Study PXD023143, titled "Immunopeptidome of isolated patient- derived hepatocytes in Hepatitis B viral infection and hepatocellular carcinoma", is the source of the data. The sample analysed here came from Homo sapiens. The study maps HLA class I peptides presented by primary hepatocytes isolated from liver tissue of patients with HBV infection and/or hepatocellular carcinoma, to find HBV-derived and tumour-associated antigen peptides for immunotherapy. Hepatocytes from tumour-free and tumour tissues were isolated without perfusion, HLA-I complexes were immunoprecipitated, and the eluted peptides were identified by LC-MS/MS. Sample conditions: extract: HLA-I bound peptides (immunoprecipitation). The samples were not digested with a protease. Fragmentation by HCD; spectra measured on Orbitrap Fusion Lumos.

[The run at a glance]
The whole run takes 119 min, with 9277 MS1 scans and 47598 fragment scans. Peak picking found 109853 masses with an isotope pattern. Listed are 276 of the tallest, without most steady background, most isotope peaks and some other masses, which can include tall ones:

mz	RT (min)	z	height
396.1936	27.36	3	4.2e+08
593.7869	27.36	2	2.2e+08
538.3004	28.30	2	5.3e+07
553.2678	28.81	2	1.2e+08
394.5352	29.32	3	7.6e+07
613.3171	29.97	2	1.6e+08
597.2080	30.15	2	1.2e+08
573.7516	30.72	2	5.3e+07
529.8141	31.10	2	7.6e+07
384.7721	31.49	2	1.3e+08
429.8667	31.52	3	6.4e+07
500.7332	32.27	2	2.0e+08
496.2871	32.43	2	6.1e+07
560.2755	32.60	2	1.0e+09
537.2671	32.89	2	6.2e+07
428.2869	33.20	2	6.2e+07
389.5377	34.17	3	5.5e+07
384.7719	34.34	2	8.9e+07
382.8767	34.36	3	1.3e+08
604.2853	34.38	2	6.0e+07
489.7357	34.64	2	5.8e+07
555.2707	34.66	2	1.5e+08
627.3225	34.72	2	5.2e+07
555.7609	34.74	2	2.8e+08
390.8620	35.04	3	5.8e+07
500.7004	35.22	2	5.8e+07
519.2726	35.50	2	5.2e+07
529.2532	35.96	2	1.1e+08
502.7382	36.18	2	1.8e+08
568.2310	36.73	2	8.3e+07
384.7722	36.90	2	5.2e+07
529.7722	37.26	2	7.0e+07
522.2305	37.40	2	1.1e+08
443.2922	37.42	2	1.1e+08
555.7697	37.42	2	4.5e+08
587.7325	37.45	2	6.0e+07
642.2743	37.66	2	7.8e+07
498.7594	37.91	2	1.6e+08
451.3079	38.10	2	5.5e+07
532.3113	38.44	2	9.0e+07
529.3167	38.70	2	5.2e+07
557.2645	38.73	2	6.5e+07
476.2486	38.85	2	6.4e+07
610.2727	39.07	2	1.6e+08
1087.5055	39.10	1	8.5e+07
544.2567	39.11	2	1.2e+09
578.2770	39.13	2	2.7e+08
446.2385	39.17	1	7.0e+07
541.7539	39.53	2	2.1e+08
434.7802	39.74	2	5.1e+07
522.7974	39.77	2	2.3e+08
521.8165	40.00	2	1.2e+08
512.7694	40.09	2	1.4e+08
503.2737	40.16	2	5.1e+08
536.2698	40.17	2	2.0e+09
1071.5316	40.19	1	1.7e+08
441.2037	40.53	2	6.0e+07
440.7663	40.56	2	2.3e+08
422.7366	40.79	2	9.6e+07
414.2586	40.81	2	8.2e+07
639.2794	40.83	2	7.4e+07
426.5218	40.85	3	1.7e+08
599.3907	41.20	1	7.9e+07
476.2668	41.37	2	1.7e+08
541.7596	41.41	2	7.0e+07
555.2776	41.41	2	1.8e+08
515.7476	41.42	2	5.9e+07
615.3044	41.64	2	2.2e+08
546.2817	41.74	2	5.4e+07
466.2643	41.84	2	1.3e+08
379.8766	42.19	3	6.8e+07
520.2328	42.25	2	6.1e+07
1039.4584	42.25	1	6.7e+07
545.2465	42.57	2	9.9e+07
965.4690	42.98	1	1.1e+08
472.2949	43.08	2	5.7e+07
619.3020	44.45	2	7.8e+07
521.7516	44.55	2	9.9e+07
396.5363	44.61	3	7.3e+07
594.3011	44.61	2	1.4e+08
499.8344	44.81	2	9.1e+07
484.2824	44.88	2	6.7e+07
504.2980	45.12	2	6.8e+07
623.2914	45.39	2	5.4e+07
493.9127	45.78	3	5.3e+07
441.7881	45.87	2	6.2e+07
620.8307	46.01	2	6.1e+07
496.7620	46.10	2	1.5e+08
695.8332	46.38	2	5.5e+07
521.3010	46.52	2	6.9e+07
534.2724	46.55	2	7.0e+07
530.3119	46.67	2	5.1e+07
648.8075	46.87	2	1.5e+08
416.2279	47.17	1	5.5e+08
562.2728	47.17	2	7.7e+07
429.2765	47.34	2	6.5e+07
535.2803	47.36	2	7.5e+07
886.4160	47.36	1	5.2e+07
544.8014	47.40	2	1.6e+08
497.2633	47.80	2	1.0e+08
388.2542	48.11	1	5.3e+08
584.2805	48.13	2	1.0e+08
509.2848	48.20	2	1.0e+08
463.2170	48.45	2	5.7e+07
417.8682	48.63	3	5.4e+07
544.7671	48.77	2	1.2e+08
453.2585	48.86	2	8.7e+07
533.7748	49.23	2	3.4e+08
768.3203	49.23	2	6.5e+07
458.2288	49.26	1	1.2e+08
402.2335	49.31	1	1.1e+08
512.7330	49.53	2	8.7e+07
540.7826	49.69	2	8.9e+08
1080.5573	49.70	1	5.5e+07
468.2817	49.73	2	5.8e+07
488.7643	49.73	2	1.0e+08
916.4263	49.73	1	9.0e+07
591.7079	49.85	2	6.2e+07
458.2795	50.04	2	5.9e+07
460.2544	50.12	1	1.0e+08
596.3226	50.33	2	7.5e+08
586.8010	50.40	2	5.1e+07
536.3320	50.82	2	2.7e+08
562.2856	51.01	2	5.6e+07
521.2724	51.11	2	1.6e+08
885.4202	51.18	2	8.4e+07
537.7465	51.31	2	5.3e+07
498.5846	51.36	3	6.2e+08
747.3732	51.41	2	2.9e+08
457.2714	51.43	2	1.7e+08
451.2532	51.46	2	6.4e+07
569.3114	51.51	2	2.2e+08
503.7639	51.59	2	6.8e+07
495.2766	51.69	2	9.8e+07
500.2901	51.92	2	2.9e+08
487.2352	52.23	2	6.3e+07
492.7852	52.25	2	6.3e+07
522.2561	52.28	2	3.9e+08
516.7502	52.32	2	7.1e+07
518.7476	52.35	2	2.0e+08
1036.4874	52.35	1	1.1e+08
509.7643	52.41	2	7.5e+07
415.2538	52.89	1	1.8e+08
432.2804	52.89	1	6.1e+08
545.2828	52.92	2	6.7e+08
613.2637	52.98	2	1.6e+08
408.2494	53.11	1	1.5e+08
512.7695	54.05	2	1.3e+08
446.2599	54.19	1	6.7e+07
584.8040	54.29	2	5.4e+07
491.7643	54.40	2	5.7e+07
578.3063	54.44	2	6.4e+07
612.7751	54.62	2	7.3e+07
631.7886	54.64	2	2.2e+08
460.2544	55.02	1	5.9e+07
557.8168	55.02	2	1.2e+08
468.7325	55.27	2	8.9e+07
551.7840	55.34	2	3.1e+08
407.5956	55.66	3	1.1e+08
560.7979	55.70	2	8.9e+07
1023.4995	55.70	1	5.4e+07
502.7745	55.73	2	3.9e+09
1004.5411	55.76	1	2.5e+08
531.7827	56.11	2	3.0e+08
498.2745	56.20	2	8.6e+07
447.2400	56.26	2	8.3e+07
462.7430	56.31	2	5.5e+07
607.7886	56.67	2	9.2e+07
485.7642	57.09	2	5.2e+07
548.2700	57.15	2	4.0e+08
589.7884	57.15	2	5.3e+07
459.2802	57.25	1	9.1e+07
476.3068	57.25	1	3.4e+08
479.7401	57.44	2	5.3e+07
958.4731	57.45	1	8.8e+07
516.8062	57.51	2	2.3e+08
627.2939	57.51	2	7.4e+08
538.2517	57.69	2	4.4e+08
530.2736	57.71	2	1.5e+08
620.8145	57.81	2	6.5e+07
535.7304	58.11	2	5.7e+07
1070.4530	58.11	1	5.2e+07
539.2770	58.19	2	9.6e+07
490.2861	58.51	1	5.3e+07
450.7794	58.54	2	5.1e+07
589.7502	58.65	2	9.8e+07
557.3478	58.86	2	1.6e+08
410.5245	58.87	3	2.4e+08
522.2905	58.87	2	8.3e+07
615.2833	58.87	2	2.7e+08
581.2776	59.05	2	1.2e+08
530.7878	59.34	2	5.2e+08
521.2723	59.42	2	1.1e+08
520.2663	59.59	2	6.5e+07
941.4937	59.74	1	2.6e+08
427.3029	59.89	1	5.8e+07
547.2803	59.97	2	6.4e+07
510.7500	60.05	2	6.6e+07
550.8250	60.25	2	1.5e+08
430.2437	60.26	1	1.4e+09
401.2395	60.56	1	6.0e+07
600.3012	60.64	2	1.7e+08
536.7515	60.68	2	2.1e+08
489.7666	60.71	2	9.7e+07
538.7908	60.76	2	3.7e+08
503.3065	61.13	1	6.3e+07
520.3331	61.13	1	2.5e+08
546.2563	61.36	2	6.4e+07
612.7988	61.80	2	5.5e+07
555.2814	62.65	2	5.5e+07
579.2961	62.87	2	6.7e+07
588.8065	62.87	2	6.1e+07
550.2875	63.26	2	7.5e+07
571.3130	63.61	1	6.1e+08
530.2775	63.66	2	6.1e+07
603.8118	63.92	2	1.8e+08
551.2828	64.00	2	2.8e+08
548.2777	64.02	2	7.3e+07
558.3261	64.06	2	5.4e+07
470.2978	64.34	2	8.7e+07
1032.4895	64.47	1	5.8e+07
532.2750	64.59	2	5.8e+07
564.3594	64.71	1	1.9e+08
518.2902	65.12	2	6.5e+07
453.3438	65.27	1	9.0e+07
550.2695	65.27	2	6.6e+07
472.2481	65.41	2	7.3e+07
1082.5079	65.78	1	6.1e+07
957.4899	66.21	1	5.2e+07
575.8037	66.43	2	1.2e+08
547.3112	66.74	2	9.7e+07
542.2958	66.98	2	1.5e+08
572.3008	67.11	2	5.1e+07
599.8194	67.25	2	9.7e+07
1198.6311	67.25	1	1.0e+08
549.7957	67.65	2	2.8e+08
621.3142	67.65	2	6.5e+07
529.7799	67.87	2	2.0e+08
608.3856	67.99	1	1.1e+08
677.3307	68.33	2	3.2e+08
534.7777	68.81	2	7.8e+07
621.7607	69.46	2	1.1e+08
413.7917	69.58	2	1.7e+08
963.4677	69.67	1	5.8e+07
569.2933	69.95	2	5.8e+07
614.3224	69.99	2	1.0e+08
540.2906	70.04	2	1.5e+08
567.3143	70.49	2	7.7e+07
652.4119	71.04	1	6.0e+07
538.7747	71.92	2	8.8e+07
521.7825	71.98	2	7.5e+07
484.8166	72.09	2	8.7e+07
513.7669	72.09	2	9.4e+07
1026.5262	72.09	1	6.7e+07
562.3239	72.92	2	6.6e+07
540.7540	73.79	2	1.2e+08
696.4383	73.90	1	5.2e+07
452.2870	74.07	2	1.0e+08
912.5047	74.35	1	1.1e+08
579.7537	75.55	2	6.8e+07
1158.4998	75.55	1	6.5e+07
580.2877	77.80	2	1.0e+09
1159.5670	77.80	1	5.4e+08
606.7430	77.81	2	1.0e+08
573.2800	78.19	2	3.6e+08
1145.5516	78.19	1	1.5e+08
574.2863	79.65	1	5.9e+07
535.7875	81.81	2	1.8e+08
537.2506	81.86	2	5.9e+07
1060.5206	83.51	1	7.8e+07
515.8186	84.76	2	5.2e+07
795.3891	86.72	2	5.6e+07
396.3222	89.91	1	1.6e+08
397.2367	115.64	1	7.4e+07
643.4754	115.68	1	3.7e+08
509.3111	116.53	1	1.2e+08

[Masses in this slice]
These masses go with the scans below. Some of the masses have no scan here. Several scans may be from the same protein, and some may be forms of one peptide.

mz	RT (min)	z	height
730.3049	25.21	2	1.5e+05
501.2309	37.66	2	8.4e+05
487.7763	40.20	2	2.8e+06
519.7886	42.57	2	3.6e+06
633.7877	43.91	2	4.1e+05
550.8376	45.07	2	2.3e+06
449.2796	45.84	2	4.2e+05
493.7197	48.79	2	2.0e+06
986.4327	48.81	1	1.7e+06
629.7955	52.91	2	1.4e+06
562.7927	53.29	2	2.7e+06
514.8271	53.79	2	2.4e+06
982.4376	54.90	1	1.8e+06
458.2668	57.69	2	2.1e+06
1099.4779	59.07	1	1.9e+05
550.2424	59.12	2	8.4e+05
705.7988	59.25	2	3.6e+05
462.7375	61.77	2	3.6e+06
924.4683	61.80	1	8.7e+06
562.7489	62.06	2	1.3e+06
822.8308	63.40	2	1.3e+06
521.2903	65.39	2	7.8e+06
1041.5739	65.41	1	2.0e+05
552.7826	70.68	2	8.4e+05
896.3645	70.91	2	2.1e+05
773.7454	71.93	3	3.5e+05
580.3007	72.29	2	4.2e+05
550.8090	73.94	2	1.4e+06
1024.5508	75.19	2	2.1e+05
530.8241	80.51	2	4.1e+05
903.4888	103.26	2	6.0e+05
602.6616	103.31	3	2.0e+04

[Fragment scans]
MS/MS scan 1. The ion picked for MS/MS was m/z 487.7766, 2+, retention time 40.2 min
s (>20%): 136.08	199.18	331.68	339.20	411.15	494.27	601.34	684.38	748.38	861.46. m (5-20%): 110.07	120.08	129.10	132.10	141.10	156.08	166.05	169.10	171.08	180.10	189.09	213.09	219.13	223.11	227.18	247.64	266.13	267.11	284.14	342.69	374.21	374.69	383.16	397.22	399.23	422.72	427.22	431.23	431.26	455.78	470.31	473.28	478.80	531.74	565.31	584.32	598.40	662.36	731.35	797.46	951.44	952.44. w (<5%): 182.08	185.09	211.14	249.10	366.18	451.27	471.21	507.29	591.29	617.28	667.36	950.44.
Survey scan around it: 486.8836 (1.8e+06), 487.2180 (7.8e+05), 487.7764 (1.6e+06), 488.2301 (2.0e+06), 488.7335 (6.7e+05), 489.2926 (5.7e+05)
Assigned peaks:
ion	m/z
y1 +L	132.10
y4 +RQG	473.28
y5 +Q	601.34
y6 +M(ox)	748.38
y6^2	374.69
y7 +L	861.46
y7^2	431.23
b2 +LL	227.18
b3 +M(ox)	374.21
y5-NH3	584.32
y6-CH4SO	684.38
y6-NH3	731.35
y6-CH4SO^2	342.69
y6-NH3^2	366.18
y7-CH4SO	797.46
y7-CH4SO^2	399.23
y7-NH3^2	422.72
a2	199.18
precursor-CH4SO^2	455.78
What it could be:
1. LLM(ox)QRQGL | 0.99
From: Rho family-interacting cell polarization regulator 1 (RIPOR1, Q6ZS17)

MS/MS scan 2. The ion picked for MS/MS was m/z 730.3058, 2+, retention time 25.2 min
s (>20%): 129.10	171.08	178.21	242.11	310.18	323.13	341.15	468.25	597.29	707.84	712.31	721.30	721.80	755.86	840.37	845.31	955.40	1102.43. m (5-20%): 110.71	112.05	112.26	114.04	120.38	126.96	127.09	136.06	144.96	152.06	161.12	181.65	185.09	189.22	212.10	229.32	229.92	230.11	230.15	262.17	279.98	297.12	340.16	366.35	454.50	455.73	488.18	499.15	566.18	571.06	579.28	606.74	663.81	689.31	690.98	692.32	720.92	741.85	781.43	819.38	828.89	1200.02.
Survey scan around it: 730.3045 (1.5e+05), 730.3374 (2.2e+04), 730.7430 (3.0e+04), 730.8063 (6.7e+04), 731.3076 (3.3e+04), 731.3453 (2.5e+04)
Assigned peaks:
ion	m/z
y2 +KY	310.18
y4 +GT	468.25
y5 +E	597.29
y6 +D	712.31
y7 +Q	840.37
y8 +D	955.40
y9 +M(ox)	1102.43
b2 +QT	230.11
y5-H2O	579.28
y10-H2O^2	606.74
b2-H2O	212.10
b3-H2O	340.16
b3-NH3	341.15
b4-NH3	488.18
b7-H2O	845.31
precursor-H2O^2	721.30
precursor-NH3^2	721.80
What it could be:
1. QTQM(ox)DQDEGTKY | 0.99
From: Conserved oligomeric Golgi complex subunit 3 (COG3, Q96JB2)

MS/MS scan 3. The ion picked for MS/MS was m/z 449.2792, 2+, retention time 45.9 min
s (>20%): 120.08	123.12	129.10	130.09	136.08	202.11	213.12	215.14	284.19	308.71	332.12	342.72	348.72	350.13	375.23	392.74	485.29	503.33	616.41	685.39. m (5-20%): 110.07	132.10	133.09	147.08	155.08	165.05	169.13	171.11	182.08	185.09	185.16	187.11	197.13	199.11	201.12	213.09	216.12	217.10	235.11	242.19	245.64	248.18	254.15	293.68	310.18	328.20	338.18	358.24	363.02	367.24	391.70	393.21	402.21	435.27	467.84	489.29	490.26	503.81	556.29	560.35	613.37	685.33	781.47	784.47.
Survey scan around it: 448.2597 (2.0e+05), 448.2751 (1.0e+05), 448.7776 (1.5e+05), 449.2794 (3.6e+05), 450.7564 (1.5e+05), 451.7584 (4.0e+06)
Assigned peaks:
ion	m/z
y1 +L	132.10
y3 +RS	375.23
y4 +K	503.33
y5 +I	616.41
y5^2	308.71
y6^2 +V	358.24
y2-H2O	201.12
a2	155.08
a3	254.15
What it could be:
1. (pyro)-QAVIKRSL | 0.90
From: E3 ubiquitin-protein ligase NRDP1 (RNF41, Q9H4P4)

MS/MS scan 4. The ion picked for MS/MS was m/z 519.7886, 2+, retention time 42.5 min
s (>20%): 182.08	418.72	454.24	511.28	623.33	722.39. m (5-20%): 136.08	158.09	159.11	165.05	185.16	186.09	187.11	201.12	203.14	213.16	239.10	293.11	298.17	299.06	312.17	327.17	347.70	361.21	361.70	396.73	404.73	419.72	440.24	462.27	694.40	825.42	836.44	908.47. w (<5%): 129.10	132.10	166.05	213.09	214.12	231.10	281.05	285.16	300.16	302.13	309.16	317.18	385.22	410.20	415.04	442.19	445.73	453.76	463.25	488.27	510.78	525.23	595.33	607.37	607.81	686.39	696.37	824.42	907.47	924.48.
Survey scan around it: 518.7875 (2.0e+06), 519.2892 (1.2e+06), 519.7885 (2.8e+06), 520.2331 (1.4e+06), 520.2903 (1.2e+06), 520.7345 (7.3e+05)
Assigned peaks:
ion	m/z
y1 +I	132.10
y2 +A	203.14
y3 +N	317.18
y8^2	462.27
b3 +DLR	385.22
b5 +TH	623.33
b5^2	312.17
b6 +V	722.39
b6^2	361.70
b7 +N	836.44
b7^2	418.72
b8 +A	907.47
b8^2	454.24
y3-NH3	300.16
y7-H2O^2	396.73
y8-NH3^2	453.76
b8-NH3^2	445.73
a2	201.12
a5	595.33
a6	694.40
precursor-H2O^2	510.78
precursor-NH3^2	511.28
internal NA-CO	158.09
internal NA	186.09
internal VN	214.12
internal VNA	285.16
What it could be:
1. DLRTHVNAI | 0.99
From: Actin filament-associated protein 1-like 1 (AFAP1L1, Q8TED9)

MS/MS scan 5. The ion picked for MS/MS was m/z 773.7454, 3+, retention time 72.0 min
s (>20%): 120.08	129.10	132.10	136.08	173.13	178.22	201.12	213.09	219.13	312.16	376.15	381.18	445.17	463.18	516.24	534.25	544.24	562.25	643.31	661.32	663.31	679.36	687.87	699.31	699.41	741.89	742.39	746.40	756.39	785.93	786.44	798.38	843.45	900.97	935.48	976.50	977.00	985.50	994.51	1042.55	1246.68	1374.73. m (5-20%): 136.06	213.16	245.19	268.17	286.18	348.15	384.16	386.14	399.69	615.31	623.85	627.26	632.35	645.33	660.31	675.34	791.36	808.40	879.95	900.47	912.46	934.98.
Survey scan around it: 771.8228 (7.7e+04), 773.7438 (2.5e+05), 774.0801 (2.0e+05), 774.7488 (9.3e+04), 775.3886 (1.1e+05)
Assigned peaks:
ion	m/z
y1 +L	132.10
y2 +S	219.13
b5	663.31
b6 +Q	791.36
b10	1246.68
b10^2	623.85
b11 +Q	1374.73
b11^2	687.87
b13^2 +PV	785.93
b14^2 +D	843.45
b15^2 +N	900.47
b17^2 +ST	994.51
y2-H2O	201.12
b11-NH3^2	679.36
b16-H2O^2	934.98
b16-NH3^2	935.48
b17-H2O^2	985.50
b18-NH3^2	1042.55
internal PVD	312.16
imm(Y)	136.08
b13^2+i	786.44
b15^2+i	900.97
What it could be:
1. RDIYDQKLTLQPVDNSTISL | 0.99
From: Calponin-3 (CNN3, Q15417)

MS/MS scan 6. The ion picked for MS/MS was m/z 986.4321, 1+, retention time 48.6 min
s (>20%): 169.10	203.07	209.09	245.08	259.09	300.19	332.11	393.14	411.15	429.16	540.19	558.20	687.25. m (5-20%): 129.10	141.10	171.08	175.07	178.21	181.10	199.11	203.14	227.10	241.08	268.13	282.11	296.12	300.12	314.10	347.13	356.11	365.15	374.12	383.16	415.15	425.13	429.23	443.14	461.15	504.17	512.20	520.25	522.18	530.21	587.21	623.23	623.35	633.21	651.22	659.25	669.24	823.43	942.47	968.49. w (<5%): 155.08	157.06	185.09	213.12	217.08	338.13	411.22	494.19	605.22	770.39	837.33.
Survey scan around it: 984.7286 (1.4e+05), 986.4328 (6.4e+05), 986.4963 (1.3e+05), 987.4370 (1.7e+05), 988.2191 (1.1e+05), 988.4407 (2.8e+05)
Assigned peaks:
ion	m/z
y2 +AL	203.14
y3 +P	300.19
y4 +E	429.23
b2 +EP	227.10
b4 +SD	429.16
b5 +E	558.20
b6 +E	687.25
y4-H2O	411.22
b4-H2O	411.15
b5-H2O	540.19
b6-H2O	669.24
b8-H2O	837.33
a2	199.11
a5	530.21
a6	659.25
internal PSD-H2O	282.11
internal PSD	300.12
internal SDE-H2O	314.10
internal SDE	332.11
internal DEE-H2O	356.11
internal DEE	374.12
internal SDEE	461.15
What it could be:
1. EPSDEEPAL | 0.99
From: E2F-associated phosphoprotein (EAPP, Q56P03)

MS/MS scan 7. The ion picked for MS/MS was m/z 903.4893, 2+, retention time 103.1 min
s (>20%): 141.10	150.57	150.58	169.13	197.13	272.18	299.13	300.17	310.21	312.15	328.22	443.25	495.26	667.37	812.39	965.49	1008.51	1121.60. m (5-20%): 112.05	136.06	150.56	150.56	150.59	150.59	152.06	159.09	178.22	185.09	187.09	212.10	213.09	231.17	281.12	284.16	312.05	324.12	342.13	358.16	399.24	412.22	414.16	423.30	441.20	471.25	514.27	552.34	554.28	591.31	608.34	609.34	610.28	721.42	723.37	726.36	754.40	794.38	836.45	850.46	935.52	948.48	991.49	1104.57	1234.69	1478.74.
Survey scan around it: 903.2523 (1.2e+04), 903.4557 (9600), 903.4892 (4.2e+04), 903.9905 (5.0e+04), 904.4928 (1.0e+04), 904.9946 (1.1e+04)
Assigned peaks:
ion	m/z
y2 +VL	231.17
y3 +P	328.22
y4 +D	443.25
b2 +LW	300.17
b3 +V	399.24
b4 +D	514.27
b7 +PNS	812.39
b9 +PV	1008.51
b10 +L	1121.60
b11 +L	1234.69
b13 +ED	1478.74
y3-H2O	310.21
y5-H2O	554.28
y6-H2O	667.37
b7-H2O	794.38
b9-NH3	991.49
b10-NH3	1104.57
a2	272.18
internal PNS-H2O	281.12
internal SPV	284.16
internal PNS	299.13
internal VDP	312.15
internal EDP-H2O	324.12
internal EDP	342.13
internal LED	358.16
internal DPNS	414.16
internal PVLL	423.30
internal EDPV	441.20
internal LLED	471.25
internal PNSPV	495.26
internal PVLLE	552.34
internal PNSPVL	608.34
imm(W)	159.09
What it could be:
1. LWVDPNSPVLLEDPVL | 0.99
From: Aldo-keto reductase family 1 member C4 (AKR1C4, P17516)

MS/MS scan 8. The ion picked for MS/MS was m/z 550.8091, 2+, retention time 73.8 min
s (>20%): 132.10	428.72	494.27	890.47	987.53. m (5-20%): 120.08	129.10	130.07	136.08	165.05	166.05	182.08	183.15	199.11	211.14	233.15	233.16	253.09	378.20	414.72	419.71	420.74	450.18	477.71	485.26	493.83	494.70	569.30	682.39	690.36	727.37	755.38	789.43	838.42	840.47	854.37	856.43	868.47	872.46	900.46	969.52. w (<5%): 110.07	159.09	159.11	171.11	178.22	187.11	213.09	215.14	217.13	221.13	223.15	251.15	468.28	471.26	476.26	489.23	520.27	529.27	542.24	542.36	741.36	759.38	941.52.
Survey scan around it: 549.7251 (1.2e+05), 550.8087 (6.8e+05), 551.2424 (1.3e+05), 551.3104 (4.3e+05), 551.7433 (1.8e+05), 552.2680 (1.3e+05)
Assigned peaks:
ion	m/z
y1 +L	132.10
y2 +T	233.15
y5 +RDW	690.36
y6 +V	789.43
y7 +T	890.47
y8 +P	987.53
y8^2	494.27
b2 +LP	211.14
b6	682.39
b7 +W	868.47
b8 +T	969.52
b8^2	485.26
y2-H2O	215.14
y7-H2O	872.46
b8-H2O^2	476.26
a2	183.15
a8	941.52
internal PT-CO	171.11
internal PT	199.11
internal PTVRD	569.30
internal PTVRDW	755.38
imm(W)	159.09
What it could be:
1. LPTVRDWTL | 0.99
From: Zinc finger and BTB domain-containing protein 18 (ZBTB18, Q99592)

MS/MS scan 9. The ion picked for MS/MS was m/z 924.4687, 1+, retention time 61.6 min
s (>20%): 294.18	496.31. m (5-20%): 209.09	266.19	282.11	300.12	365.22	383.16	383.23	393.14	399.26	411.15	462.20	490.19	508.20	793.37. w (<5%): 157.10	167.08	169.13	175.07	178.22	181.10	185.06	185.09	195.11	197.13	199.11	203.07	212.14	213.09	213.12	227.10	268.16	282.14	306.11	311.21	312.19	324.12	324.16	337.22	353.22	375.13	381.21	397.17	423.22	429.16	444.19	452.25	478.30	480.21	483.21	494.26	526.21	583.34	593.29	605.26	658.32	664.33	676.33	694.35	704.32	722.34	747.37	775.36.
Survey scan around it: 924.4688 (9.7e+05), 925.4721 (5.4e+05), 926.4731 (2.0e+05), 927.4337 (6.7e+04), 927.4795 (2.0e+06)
Assigned peaks:
ion	m/z
y4	399.26
y5 +P	496.31
y6 +S	583.34
b2 +EP	227.10
b4 +DS	429.16
b5 +P	526.21
b7 +PV	722.34
b8 +A	793.37
b4-H2O	411.15
b5-H2O	508.20
b6-H2O	605.26
b7-H2O	704.32
b8-H2O	775.36
a2	199.11
a7	694.35
internal SP-CO	157.10
internal SP-H2O	167.08
internal PV-CO	169.13
internal DS-CO	175.07
internal DS-H2O	185.06
internal SP	185.09
internal PP	195.11
internal PV	197.13
internal DS	203.07
internal PD	213.09
internal PVA	268.16
internal PDS-H2O	282.11
internal SPP	282.14
internal PPV	294.18
internal PDS	300.12
internal PPVA	365.22
internal SPPV	381.21
internal PDSP	397.17
internal PDSPPV	593.29
What it could be:
1. EPDSPPVAL | 0.99
From: Sterol regulatory element-binding protein 2 (SREBF2, Q12772)

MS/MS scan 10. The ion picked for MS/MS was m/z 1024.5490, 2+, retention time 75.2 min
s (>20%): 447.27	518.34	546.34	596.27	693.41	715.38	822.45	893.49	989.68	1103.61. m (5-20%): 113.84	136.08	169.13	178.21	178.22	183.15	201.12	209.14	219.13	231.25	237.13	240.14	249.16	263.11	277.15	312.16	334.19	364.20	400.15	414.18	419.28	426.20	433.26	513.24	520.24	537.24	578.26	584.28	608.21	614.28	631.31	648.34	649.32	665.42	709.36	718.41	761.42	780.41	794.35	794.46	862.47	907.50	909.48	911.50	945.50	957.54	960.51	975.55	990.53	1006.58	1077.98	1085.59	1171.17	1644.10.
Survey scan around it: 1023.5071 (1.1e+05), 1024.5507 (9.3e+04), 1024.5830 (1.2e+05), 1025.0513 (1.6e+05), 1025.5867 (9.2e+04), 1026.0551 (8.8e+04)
Relative to scan 5, this peptide measures about 271.13 Da lighter. The peaks in common include that scan's y2. Moved by the same mass: scan 5's b6 to 520.24 (b4 here), b10 to 975.55 (b8 here), b11 to 1103.61 (b9 here).
Assigned peaks:
ion	m/z
y2 +SL	219.13
y9	945.50
b2 +IY	277.15
b4 +DQ	520.24
b5 +K	648.34
b6 +L	761.42
b7 +T	862.47
b8 +L	975.55
b9 +Q	1103.61
y2-H2O	201.12
b5-NH3	631.31
b8-H2O	957.54
b9-H2O	1085.59
a2	249.16
imm(Y)	136.08
What it could be:
1. IYDQKLTLQPVDNSTISL | 0.99
From: Calponin-3 (CNN3, Q15417)

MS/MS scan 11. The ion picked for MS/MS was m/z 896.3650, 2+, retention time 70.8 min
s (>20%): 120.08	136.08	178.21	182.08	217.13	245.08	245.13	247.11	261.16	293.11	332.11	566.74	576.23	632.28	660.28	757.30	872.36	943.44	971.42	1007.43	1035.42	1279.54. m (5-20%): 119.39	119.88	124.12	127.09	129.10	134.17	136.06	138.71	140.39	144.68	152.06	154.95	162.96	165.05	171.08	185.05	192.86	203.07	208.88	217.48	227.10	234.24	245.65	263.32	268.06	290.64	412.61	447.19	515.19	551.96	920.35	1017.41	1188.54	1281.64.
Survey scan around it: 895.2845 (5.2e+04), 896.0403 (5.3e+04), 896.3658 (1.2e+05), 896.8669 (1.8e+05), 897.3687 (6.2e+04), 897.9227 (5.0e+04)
Assigned peaks:
ion	m/z
y1 +Y	182.08
y6	757.30
y7 +Y	920.35
b2 +FL	261.16
b5 +M(ox)DH	660.28
b7 +PD	872.36
b8 +Y	1035.42
b9^2 +P	566.74
b10 +F	1279.54
y2-H2O	293.11
b8-CH4SO	971.42
b8-H2O	1017.41
a5	632.28
a8	1007.43
internal SDE	332.11
internal PFSD	447.19
imm(F)	120.08
imm(Y)	136.08
What it could be:
1. FLM(ox)DHPDYPFSDEY | 0.99
From: Aldo-keto reductase family 1 member C4 (AKR1C4, P17516)

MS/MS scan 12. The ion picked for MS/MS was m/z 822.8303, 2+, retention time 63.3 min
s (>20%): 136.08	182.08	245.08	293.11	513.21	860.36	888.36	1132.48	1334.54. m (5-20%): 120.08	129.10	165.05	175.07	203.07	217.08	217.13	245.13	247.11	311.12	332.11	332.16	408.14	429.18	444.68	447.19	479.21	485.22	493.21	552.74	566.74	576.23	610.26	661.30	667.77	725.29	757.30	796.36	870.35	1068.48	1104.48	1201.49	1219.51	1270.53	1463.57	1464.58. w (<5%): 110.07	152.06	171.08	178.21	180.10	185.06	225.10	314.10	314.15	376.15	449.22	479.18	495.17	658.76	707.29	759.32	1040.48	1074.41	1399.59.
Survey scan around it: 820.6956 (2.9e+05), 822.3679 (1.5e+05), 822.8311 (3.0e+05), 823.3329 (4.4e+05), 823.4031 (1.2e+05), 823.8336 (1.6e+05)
Against scan 11, this peptide measures about 147.07 Da lighter. The peaks in common include that scan's y1 and y6. Moved by the same mass, divided by the ion's charge: that scan's b5 to 513.21 (b4 here), b7 to 725.29 (b6 here), b8 to 888.36 (b7 here), b9^2 to 493.21 (b8^2 here), b10 to 1132.48 (b9 here).
Assigned peaks:
ion	m/z
y1 +Y	182.08
y2 +E	311.12
y6	757.30
b3 +LM(ox)D	376.15
b4 +H	513.21
b6 +PD	725.29
b7 +Y	888.36
b7^2	444.68
b8^2 +P	493.21
b9 +F	1132.48
b9^2	566.74
b10 +S	1219.51
b11 +D	1334.54
b11^2	667.77
b12 +E	1463.57
y2-H2O	293.11
y3-H2O	408.14
y4-H2O	495.17
b4-CH4SO	449.22
b6-CH4SO	661.30
b7-H2O	870.35
b9-CH4SO	1068.48
b10-H2O	1201.49
b11-CH4SO	1270.53
b11-H2O^2	658.76
a4	485.22
a7	860.36
a9	1104.48
internal SD-CO	175.07
internal SD-H2O	185.06
internal SD	203.07
internal DE-CO	217.08
internal PF-CO	217.13
internal DE	245.08
internal PF	245.13
internal SDE-H2O	314.10
internal PFS-H2O	314.15
internal SDE	332.11
internal PFS	332.16
internal PFSD	447.19
internal FSDE	479.18
internal PFSDE	576.23
imm(H)	110.07
imm(F)	120.08
imm(Y)	136.08
b12+i	1464.58
What it could be:
1. LM(ox)DHPDYPFSDEY | 0.99
From: Aldo-keto reductase family 1 member C4 (AKR1C4, P17516)

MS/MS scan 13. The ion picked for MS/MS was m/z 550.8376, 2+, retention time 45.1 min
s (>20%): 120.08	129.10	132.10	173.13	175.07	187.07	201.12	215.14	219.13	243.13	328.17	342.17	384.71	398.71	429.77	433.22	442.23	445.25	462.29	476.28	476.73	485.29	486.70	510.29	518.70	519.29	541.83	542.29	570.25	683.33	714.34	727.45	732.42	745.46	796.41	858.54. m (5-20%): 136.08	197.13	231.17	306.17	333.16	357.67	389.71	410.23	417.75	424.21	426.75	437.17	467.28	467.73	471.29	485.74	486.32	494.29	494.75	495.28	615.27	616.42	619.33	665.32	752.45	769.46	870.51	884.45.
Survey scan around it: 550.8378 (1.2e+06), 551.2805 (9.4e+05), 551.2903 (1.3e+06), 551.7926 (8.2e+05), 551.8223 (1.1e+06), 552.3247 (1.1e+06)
Assigned peaks:
ion	m/z
y1 +L	132.10
y2 +V	231.17
y5 +RKT	616.42
y6 +E	745.46
y7 +L	858.54
y7^2	429.77
y8^2 +I	486.32
b2 +EI	243.13
b6	769.46
b7 +T	870.51
b8^2 +V	485.29
y6-H2O	727.45
b7-H2O^2	426.75
b8-H2O^2	476.28
a2	215.14
precursor-H2O^2	541.83
What it could be:
1. EILERKTVL | 0.98
From: Sperm-associated antigen 16 protein (SPAG16, Q8N0X2)

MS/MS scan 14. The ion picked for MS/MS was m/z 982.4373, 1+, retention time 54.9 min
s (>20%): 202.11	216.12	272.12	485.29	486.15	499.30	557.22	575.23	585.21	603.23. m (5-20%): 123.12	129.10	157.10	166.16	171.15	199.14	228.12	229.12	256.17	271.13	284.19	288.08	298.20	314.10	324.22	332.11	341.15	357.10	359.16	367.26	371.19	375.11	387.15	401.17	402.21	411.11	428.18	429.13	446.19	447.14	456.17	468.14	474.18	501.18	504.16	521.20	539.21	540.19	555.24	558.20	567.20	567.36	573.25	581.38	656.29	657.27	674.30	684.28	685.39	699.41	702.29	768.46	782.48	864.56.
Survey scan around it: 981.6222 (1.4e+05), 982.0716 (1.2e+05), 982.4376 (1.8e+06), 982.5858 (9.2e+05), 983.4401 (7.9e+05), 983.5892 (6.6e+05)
Assigned peaks:
ion	m/z
b3 +ESD	332.11
b4 +D	447.14
b5 +G	504.16
b6 +V	603.23
b7 +V	702.29
b4-H2O	429.13
b5-H2O	486.15
b6-H2O	585.21
b7-H2O	684.28
a6	575.23
a7	674.30
What it could be:
1. ESDDGVVVY | 0.99
From: Probable ATP-dependent RNA helicase DDX60 (DDX60, Q8IY21)

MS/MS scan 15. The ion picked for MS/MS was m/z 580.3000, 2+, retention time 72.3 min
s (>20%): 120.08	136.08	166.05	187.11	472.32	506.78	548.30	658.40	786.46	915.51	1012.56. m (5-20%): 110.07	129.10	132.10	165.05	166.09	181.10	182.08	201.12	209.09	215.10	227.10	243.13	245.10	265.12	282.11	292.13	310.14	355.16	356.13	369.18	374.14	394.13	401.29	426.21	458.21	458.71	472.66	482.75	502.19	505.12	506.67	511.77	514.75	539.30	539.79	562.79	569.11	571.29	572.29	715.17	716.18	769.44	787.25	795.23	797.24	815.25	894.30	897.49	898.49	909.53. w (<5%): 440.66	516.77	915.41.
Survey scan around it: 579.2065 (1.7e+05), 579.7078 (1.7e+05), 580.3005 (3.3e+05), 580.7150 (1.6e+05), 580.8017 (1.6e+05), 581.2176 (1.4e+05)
Assigned peaks:
ion	m/z
y1 +L	132.10
y3 +RL	401.29
y4 +A	472.32
y5 +W	658.40
y6 +Q	786.46
y7 +E	915.51
y8 +P	1012.56
y8^2	506.78
b2 +M(ox)P	245.10
b3 +E	374.14
b4 +Q	502.19
b7 +WAR	915.41
b7^2	458.21
b8^2 +L	514.75
y6-NH3	769.44
y7-H2O	897.49
b2-CH4SO	181.10
b3-CH4SO	310.14
b3-H2O	356.13
precursor-CH4SO^2	548.30
precursor-H2O^2	571.29
internal PEQ	355.16
y7-H2O+i	898.49
What it could be:
1. M(ox)PEQWARLL | 0.99
From: Serine/threonine-protein kinase PAK 2 (PAK2, Q13177) (or a close relative)

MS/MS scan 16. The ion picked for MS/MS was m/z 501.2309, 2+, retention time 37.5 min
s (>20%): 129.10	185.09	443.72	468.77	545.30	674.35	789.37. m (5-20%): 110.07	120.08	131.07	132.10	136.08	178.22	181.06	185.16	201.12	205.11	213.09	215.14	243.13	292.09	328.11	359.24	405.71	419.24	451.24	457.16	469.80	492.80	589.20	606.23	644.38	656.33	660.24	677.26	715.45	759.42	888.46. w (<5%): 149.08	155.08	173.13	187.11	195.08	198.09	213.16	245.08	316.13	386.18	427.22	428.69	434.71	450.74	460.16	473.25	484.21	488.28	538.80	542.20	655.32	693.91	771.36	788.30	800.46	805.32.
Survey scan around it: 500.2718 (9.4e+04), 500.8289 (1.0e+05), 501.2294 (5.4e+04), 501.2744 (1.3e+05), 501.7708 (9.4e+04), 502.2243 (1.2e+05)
Assigned peaks:
ion	m/z
y1 +L	132.10
y3 +AR	359.24
y4 +E	488.28
y5 +G	545.30
y6 +E	674.35
y7 +D	789.37
y8^2 +P	443.72
b2 +DP	213.09
b3 +D	328.11
b4 +E	457.16
y6-H2O	656.33
y7-H2O	771.36
y8-H2O^2	434.71
b2-H2O	195.08
a2	185.09
What it could be:
1. DPDEGEARL | 0.99
From: Transcriptional regulator Kaiso (ZBTB33, Q86T24)

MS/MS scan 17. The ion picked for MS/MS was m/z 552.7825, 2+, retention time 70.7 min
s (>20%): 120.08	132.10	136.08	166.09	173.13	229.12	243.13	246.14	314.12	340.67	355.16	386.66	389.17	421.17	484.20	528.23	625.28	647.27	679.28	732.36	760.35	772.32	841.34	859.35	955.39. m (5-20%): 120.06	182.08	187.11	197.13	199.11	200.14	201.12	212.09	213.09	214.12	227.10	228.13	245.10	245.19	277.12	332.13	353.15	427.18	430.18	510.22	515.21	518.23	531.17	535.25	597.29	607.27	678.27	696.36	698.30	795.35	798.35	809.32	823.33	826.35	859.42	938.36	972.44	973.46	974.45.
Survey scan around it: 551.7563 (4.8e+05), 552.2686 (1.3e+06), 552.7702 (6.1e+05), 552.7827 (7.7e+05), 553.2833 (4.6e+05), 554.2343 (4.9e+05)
Assigned peaks:
ion	m/z
y1 +L	132.10
y2 +N	246.14
b4	518.23
b5 +E	647.27
b6 +I	760.35
b7 +V	859.42
b8 +N	973.46
y2-H2O	228.13
y2-NH3	229.12
a6	732.36
internal PEQ	355.16
internal PEQE	484.20
internal PEQEI	597.29
internal PEQEIV	696.36
imm(Y)	136.08
What it could be:
1. YPEQEIVNL | 0.99
From: Insulin-like growth factor 2 mRNA-binding protein 2 (IGF2BP2, Q9Y6M1)

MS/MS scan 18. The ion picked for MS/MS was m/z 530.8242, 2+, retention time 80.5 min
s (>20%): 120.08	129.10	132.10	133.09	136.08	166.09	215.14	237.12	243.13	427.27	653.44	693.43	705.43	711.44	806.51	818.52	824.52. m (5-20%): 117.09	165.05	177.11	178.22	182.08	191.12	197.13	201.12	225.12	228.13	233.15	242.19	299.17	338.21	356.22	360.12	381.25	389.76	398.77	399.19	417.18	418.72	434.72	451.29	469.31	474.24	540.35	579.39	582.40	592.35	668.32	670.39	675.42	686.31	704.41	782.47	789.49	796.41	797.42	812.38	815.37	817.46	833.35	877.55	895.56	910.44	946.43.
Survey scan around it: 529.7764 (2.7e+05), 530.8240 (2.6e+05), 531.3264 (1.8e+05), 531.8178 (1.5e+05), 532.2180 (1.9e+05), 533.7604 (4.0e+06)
Assigned peaks:
ion	m/z
y1 +F	166.09
y2 +A	237.12
y5 +KNI	592.35
y6 +L	705.43
y7 +L	818.52
b2 +EL	243.13
b3 +L	356.22
b6 +LKN	711.44
b7 +I	824.52
b8 +A	895.56
b2-H2O	225.12
b3-H2O	338.21
b4-H2O	451.29
b5-H2O	579.39
b6-H2O	693.43
b7-H2O	806.51
b8-H2O	877.55
a2	215.14
internal NI	228.13
internal LK	242.19
internal NIA	299.17
internal KNIA	427.27
internal LLKN	469.31
imm(F)	120.08
What it could be:
1. ELLLKNIAF | 0.99
From: Probable ATP-dependent RNA helicase DDX60 (DDX60, Q8IY21)

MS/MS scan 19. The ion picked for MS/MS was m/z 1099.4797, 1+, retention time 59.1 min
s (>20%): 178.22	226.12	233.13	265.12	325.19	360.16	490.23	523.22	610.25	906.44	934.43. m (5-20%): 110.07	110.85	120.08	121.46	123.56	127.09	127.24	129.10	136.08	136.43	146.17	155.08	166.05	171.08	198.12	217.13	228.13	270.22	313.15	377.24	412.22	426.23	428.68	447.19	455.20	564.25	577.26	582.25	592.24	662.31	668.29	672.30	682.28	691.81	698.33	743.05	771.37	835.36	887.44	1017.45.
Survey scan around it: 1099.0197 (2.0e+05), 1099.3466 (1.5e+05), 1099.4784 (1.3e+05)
Assigned peaks:
ion	m/z
y1 +M(ox)	166.05
y2 +V	265.12
y4 +PQ	490.23
y5 +S	577.26
b4	523.22
b5 +S	610.25
b7 +PQ	835.36
b8 +V	934.43
y4-CH4SO	426.23
b5-H2O	592.24
a2	233.13
a5	582.25
a8	906.44
internal SPQ	313.15
internal PQV	325.19
internal PFD	360.16
internal SPQV	412.22
internal PFDS	447.19
internal PFDSPQ	672.30
imm(F)	120.08
imm(Y)	136.08
What it could be:
1. YPFDSPQVM(ox) | 0.99
From: Ubiquitin-conjugating enzyme E2 W (UBE2W, Q96B02)

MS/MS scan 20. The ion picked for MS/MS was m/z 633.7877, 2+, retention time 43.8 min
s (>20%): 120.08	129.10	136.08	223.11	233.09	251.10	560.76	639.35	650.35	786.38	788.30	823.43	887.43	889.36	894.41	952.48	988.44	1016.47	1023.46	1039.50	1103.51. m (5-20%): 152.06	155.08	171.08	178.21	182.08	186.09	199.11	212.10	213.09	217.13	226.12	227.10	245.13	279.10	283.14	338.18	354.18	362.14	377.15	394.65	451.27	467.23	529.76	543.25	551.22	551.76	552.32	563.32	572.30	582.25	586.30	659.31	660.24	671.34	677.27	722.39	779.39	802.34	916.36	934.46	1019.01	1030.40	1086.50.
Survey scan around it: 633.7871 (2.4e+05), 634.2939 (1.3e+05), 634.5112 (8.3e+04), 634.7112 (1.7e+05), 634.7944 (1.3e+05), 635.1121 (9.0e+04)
Assigned peaks:
ion	m/z
y1 +Y	182.08
y2 +R	338.18
y3 +L	451.27
y4 +T	552.32
y5 +S	639.35
y6 +M(ox)	786.38
y7 +T	887.43
y8 +E	1016.47
y9 +S	1103.51
b2 +YS	251.10
b9^2	543.25
y6-CH4SO	722.39
y7-CH4SO	823.43
y8-CH4SO	952.48
y9-CH4SO	1039.50
b2-H2O	233.09
b3-H2O	362.14
a2	223.11
imm(Y)	136.08
What it could be:
1. YSETM(ox)STLRY | 0.99
From: StAR-related lipid transfer protein 9 (STARD9, Q9P2P6)

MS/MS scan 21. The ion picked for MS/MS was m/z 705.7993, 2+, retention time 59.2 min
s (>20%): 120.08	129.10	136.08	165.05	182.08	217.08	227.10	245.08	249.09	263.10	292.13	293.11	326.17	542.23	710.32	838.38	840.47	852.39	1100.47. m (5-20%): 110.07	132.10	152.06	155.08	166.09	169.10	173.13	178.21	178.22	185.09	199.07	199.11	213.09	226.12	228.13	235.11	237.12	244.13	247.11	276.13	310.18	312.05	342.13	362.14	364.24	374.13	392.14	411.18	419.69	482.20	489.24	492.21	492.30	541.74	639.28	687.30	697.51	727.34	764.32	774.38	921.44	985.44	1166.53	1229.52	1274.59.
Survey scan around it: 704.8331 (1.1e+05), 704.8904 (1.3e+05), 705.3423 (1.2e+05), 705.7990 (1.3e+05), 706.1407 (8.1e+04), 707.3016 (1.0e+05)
Assigned peaks:
ion	m/z
y1 +Y	182.08
b2 +M(ox)T	249.09
b4 +DK	492.21
b5 +F	639.28
b6 +A	710.32
b7 +Q	838.38
b7^2	419.69
b8 +F	985.44
b9 +D	1100.47
b10 +E	1229.52
y2-H2O	293.11
b2-CH4SO	185.09
b7-CH4SO	774.38
b7-NH3^2	411.18
b8-CH4SO	921.44
b9-H2O^2	541.74
internal TD-H2O	199.07
internal TD	217.08
internal FD-CO	235.11
internal DK	244.13
internal DE	245.08
internal FD	263.10
internal QF	276.13
internal FDE-H2O	374.13
internal FDE	392.14
imm(F)	120.08
imm(Y)	136.08
What it could be:
1. M(ox)TDKFAQFDEY | 0.99
From: Telomerase protein component 1 (TEP1, Q99973)

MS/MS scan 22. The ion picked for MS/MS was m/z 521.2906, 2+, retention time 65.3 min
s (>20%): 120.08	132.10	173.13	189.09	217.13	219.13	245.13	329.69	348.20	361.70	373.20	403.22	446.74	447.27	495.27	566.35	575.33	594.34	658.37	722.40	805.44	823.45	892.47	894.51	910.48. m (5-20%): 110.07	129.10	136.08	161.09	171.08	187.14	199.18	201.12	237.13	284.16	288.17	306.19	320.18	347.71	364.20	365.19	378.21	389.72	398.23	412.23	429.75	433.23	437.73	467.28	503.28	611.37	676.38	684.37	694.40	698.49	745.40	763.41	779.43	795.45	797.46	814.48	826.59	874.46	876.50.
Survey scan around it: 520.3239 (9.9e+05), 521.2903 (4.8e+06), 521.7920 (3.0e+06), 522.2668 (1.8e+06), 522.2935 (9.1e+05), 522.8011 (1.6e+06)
Assigned peaks:
ion	m/z
y1 +L	132.10
y2 +S	219.13
y3 +T	320.18
y6 +HVQ	684.37
y7 +I	797.46
y8 +P	894.51
b2 +FP	245.13
b4 +IH	495.27
b5 +V	594.34
b6 +Q	722.40
b6^2	361.70
b7 +T	823.45
b7^2	412.23
b8 +S	910.48
y2-H2O	201.12
y8-H2O	876.50
b7-H2O	805.44
b7-H2O^2	403.22
b8-H2O	892.47
b8-H2O^2	446.74
a2	217.13
a4	467.28
a5	566.35
a6	694.40
a7	795.45
internal TS-CO	161.09
internal TS-H2O	171.08
internal TS	189.09
internal HV	237.13
internal PIH	348.20
internal HVQ	365.19
internal PIHV	447.27
internal PIHVQ	575.33
internal PIHVQT	676.38
imm(H)	110.07
imm(F)	120.08
What it could be:
1. FPIHVQTSL | 0.99
From: Protein arginine N-methyltransferase 7 (PRMT7, Q9NVM4)

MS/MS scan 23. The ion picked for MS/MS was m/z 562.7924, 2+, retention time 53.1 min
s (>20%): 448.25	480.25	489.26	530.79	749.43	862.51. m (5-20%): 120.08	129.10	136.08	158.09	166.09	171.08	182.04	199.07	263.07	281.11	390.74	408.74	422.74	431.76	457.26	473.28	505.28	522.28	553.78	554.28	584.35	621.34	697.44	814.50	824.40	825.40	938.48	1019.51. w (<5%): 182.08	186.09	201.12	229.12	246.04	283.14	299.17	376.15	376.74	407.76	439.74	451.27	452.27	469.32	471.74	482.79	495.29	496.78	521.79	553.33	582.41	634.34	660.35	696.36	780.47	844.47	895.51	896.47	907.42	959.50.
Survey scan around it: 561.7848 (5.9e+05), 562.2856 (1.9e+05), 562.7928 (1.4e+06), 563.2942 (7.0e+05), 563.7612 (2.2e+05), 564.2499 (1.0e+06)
Assigned peaks:
ion	m/z
y1 +F	166.09
y2 +D	281.11
y5 +RAL	621.34
y6 +K	749.43
y7 +I	862.51
y7^2	431.76
y8^2 +M(ox)	505.28
b2 +DM(ox)	263.07
b3 +I	376.15
b5 +KR	660.35
b7 +AL	844.47
b7^2	422.74
b8 +D	959.50
b8^2	480.25
y8-CH4SO^2	473.28
b2-CH4SO	199.07
b7-CH4SO	780.47
b8-NH3^2	471.74
precursor-CH4SO^2	530.79
precursor-H2O^2	553.78
precursor-NH3^2	554.28
internal IKRA	469.32
imm(F)	120.08
What it could be:
1. DM(ox)IKRALDF | 0.99
From: Protein arginine N-methyltransferase 7 (PRMT7, Q9NVM4)

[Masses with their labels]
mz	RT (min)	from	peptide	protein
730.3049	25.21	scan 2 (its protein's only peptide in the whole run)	QTQM(ox)DQDEGTKY	COG3 (rests on one peptide)
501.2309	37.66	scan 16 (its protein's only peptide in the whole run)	DPDEGEARL	ZBTB33 (rests on one peptide)
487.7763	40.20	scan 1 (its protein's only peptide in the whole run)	LLM(ox)QRQGL	RIPOR1 (rests on one peptide)
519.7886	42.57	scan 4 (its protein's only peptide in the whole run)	DLRTHVNAI	AFAP1L1 (rests on one peptide)
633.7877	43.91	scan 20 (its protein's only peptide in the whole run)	YSETM(ox)STLRY	STARD9 (rests on one peptide)
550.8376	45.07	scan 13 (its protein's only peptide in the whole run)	EILERKTVL	SPAG16 (rests on one peptide)
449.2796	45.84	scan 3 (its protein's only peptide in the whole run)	(pyro)-QAVIKRSL	RNF41 (rests on one peptide)
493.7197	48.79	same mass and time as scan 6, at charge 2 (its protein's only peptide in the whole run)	EPSDEEPAL	EAPP (rests on one peptide)
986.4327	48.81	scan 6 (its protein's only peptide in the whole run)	EPSDEEPAL	EAPP (rests on one peptide)
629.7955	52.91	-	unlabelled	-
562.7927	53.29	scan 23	DM(ox)IKRALDF	PRMT7
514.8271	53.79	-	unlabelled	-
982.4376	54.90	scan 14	ESDDGVVVY	DDX60
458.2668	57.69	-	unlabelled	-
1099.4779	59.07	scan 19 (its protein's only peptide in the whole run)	YPFDSPQVM(ox)	UBE2W (rests on one peptide)
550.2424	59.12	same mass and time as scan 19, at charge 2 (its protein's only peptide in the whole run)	YPFDSPQVM(ox)	UBE2W (rests on one peptide)
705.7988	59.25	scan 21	M(ox)TDKFAQFDEY	TEP1
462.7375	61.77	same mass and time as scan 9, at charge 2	EPDSPPVAL	SREBF2
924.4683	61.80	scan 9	EPDSPPVAL	SREBF2
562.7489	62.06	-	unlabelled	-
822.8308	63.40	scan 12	LM(ox)DHPDYPFSDEY	AKR1C4
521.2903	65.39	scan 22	FPIHVQTSL	PRMT7
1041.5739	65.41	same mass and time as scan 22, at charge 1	FPIHVQTSL	PRMT7
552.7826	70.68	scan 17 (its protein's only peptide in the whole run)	YPEQEIVNL	IGF2BP2 (rests on one peptide)
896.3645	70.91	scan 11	FLM(ox)DHPDYPFSDEY	AKR1C4
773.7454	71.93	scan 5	RDIYDQKLTLQPVDNSTISL	CNN3
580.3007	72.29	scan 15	M(ox)PEQWARLL	PAK2 (or a close relative)
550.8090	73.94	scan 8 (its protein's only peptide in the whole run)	LPTVRDWTL	ZBTB18 (rests on one peptide)
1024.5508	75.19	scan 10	IYDQKLTLQPVDNSTISL	CNN3
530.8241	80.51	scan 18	ELLLKNIAF	DDX60
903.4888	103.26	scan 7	LWVDPNSPVLLEDPVL	AKR1C4
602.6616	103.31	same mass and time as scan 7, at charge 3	LWVDPNSPVLLEDPVL	AKR1C4

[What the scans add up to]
- Scans 5 and 10: 2 peptides of Calponin-3 (CNN3, Q15417). These scans cover residues 226-245 of its 329 residues.
- Scans 7, 11 and 12: 3 peptides of Aldo-keto reductase family 1 member C4 (AKR1C4, P17516). These scans cover residues 226-241 and 310-323 of its 323 residues.
- Scans 14 and 18: 2 peptides of Probable ATP-dependent RNA helicase DDX60 (DDX60, Q8IY21). These scans cover residues 378-386 and 805-813 of its 1712 residues.
- Scans 22 and 23: 2 peptides of Protein arginine N-methyltransferase 7 (PRMT7, Q9NVM4). These scans cover residues 197-205 and 547-555 of its 692 residues.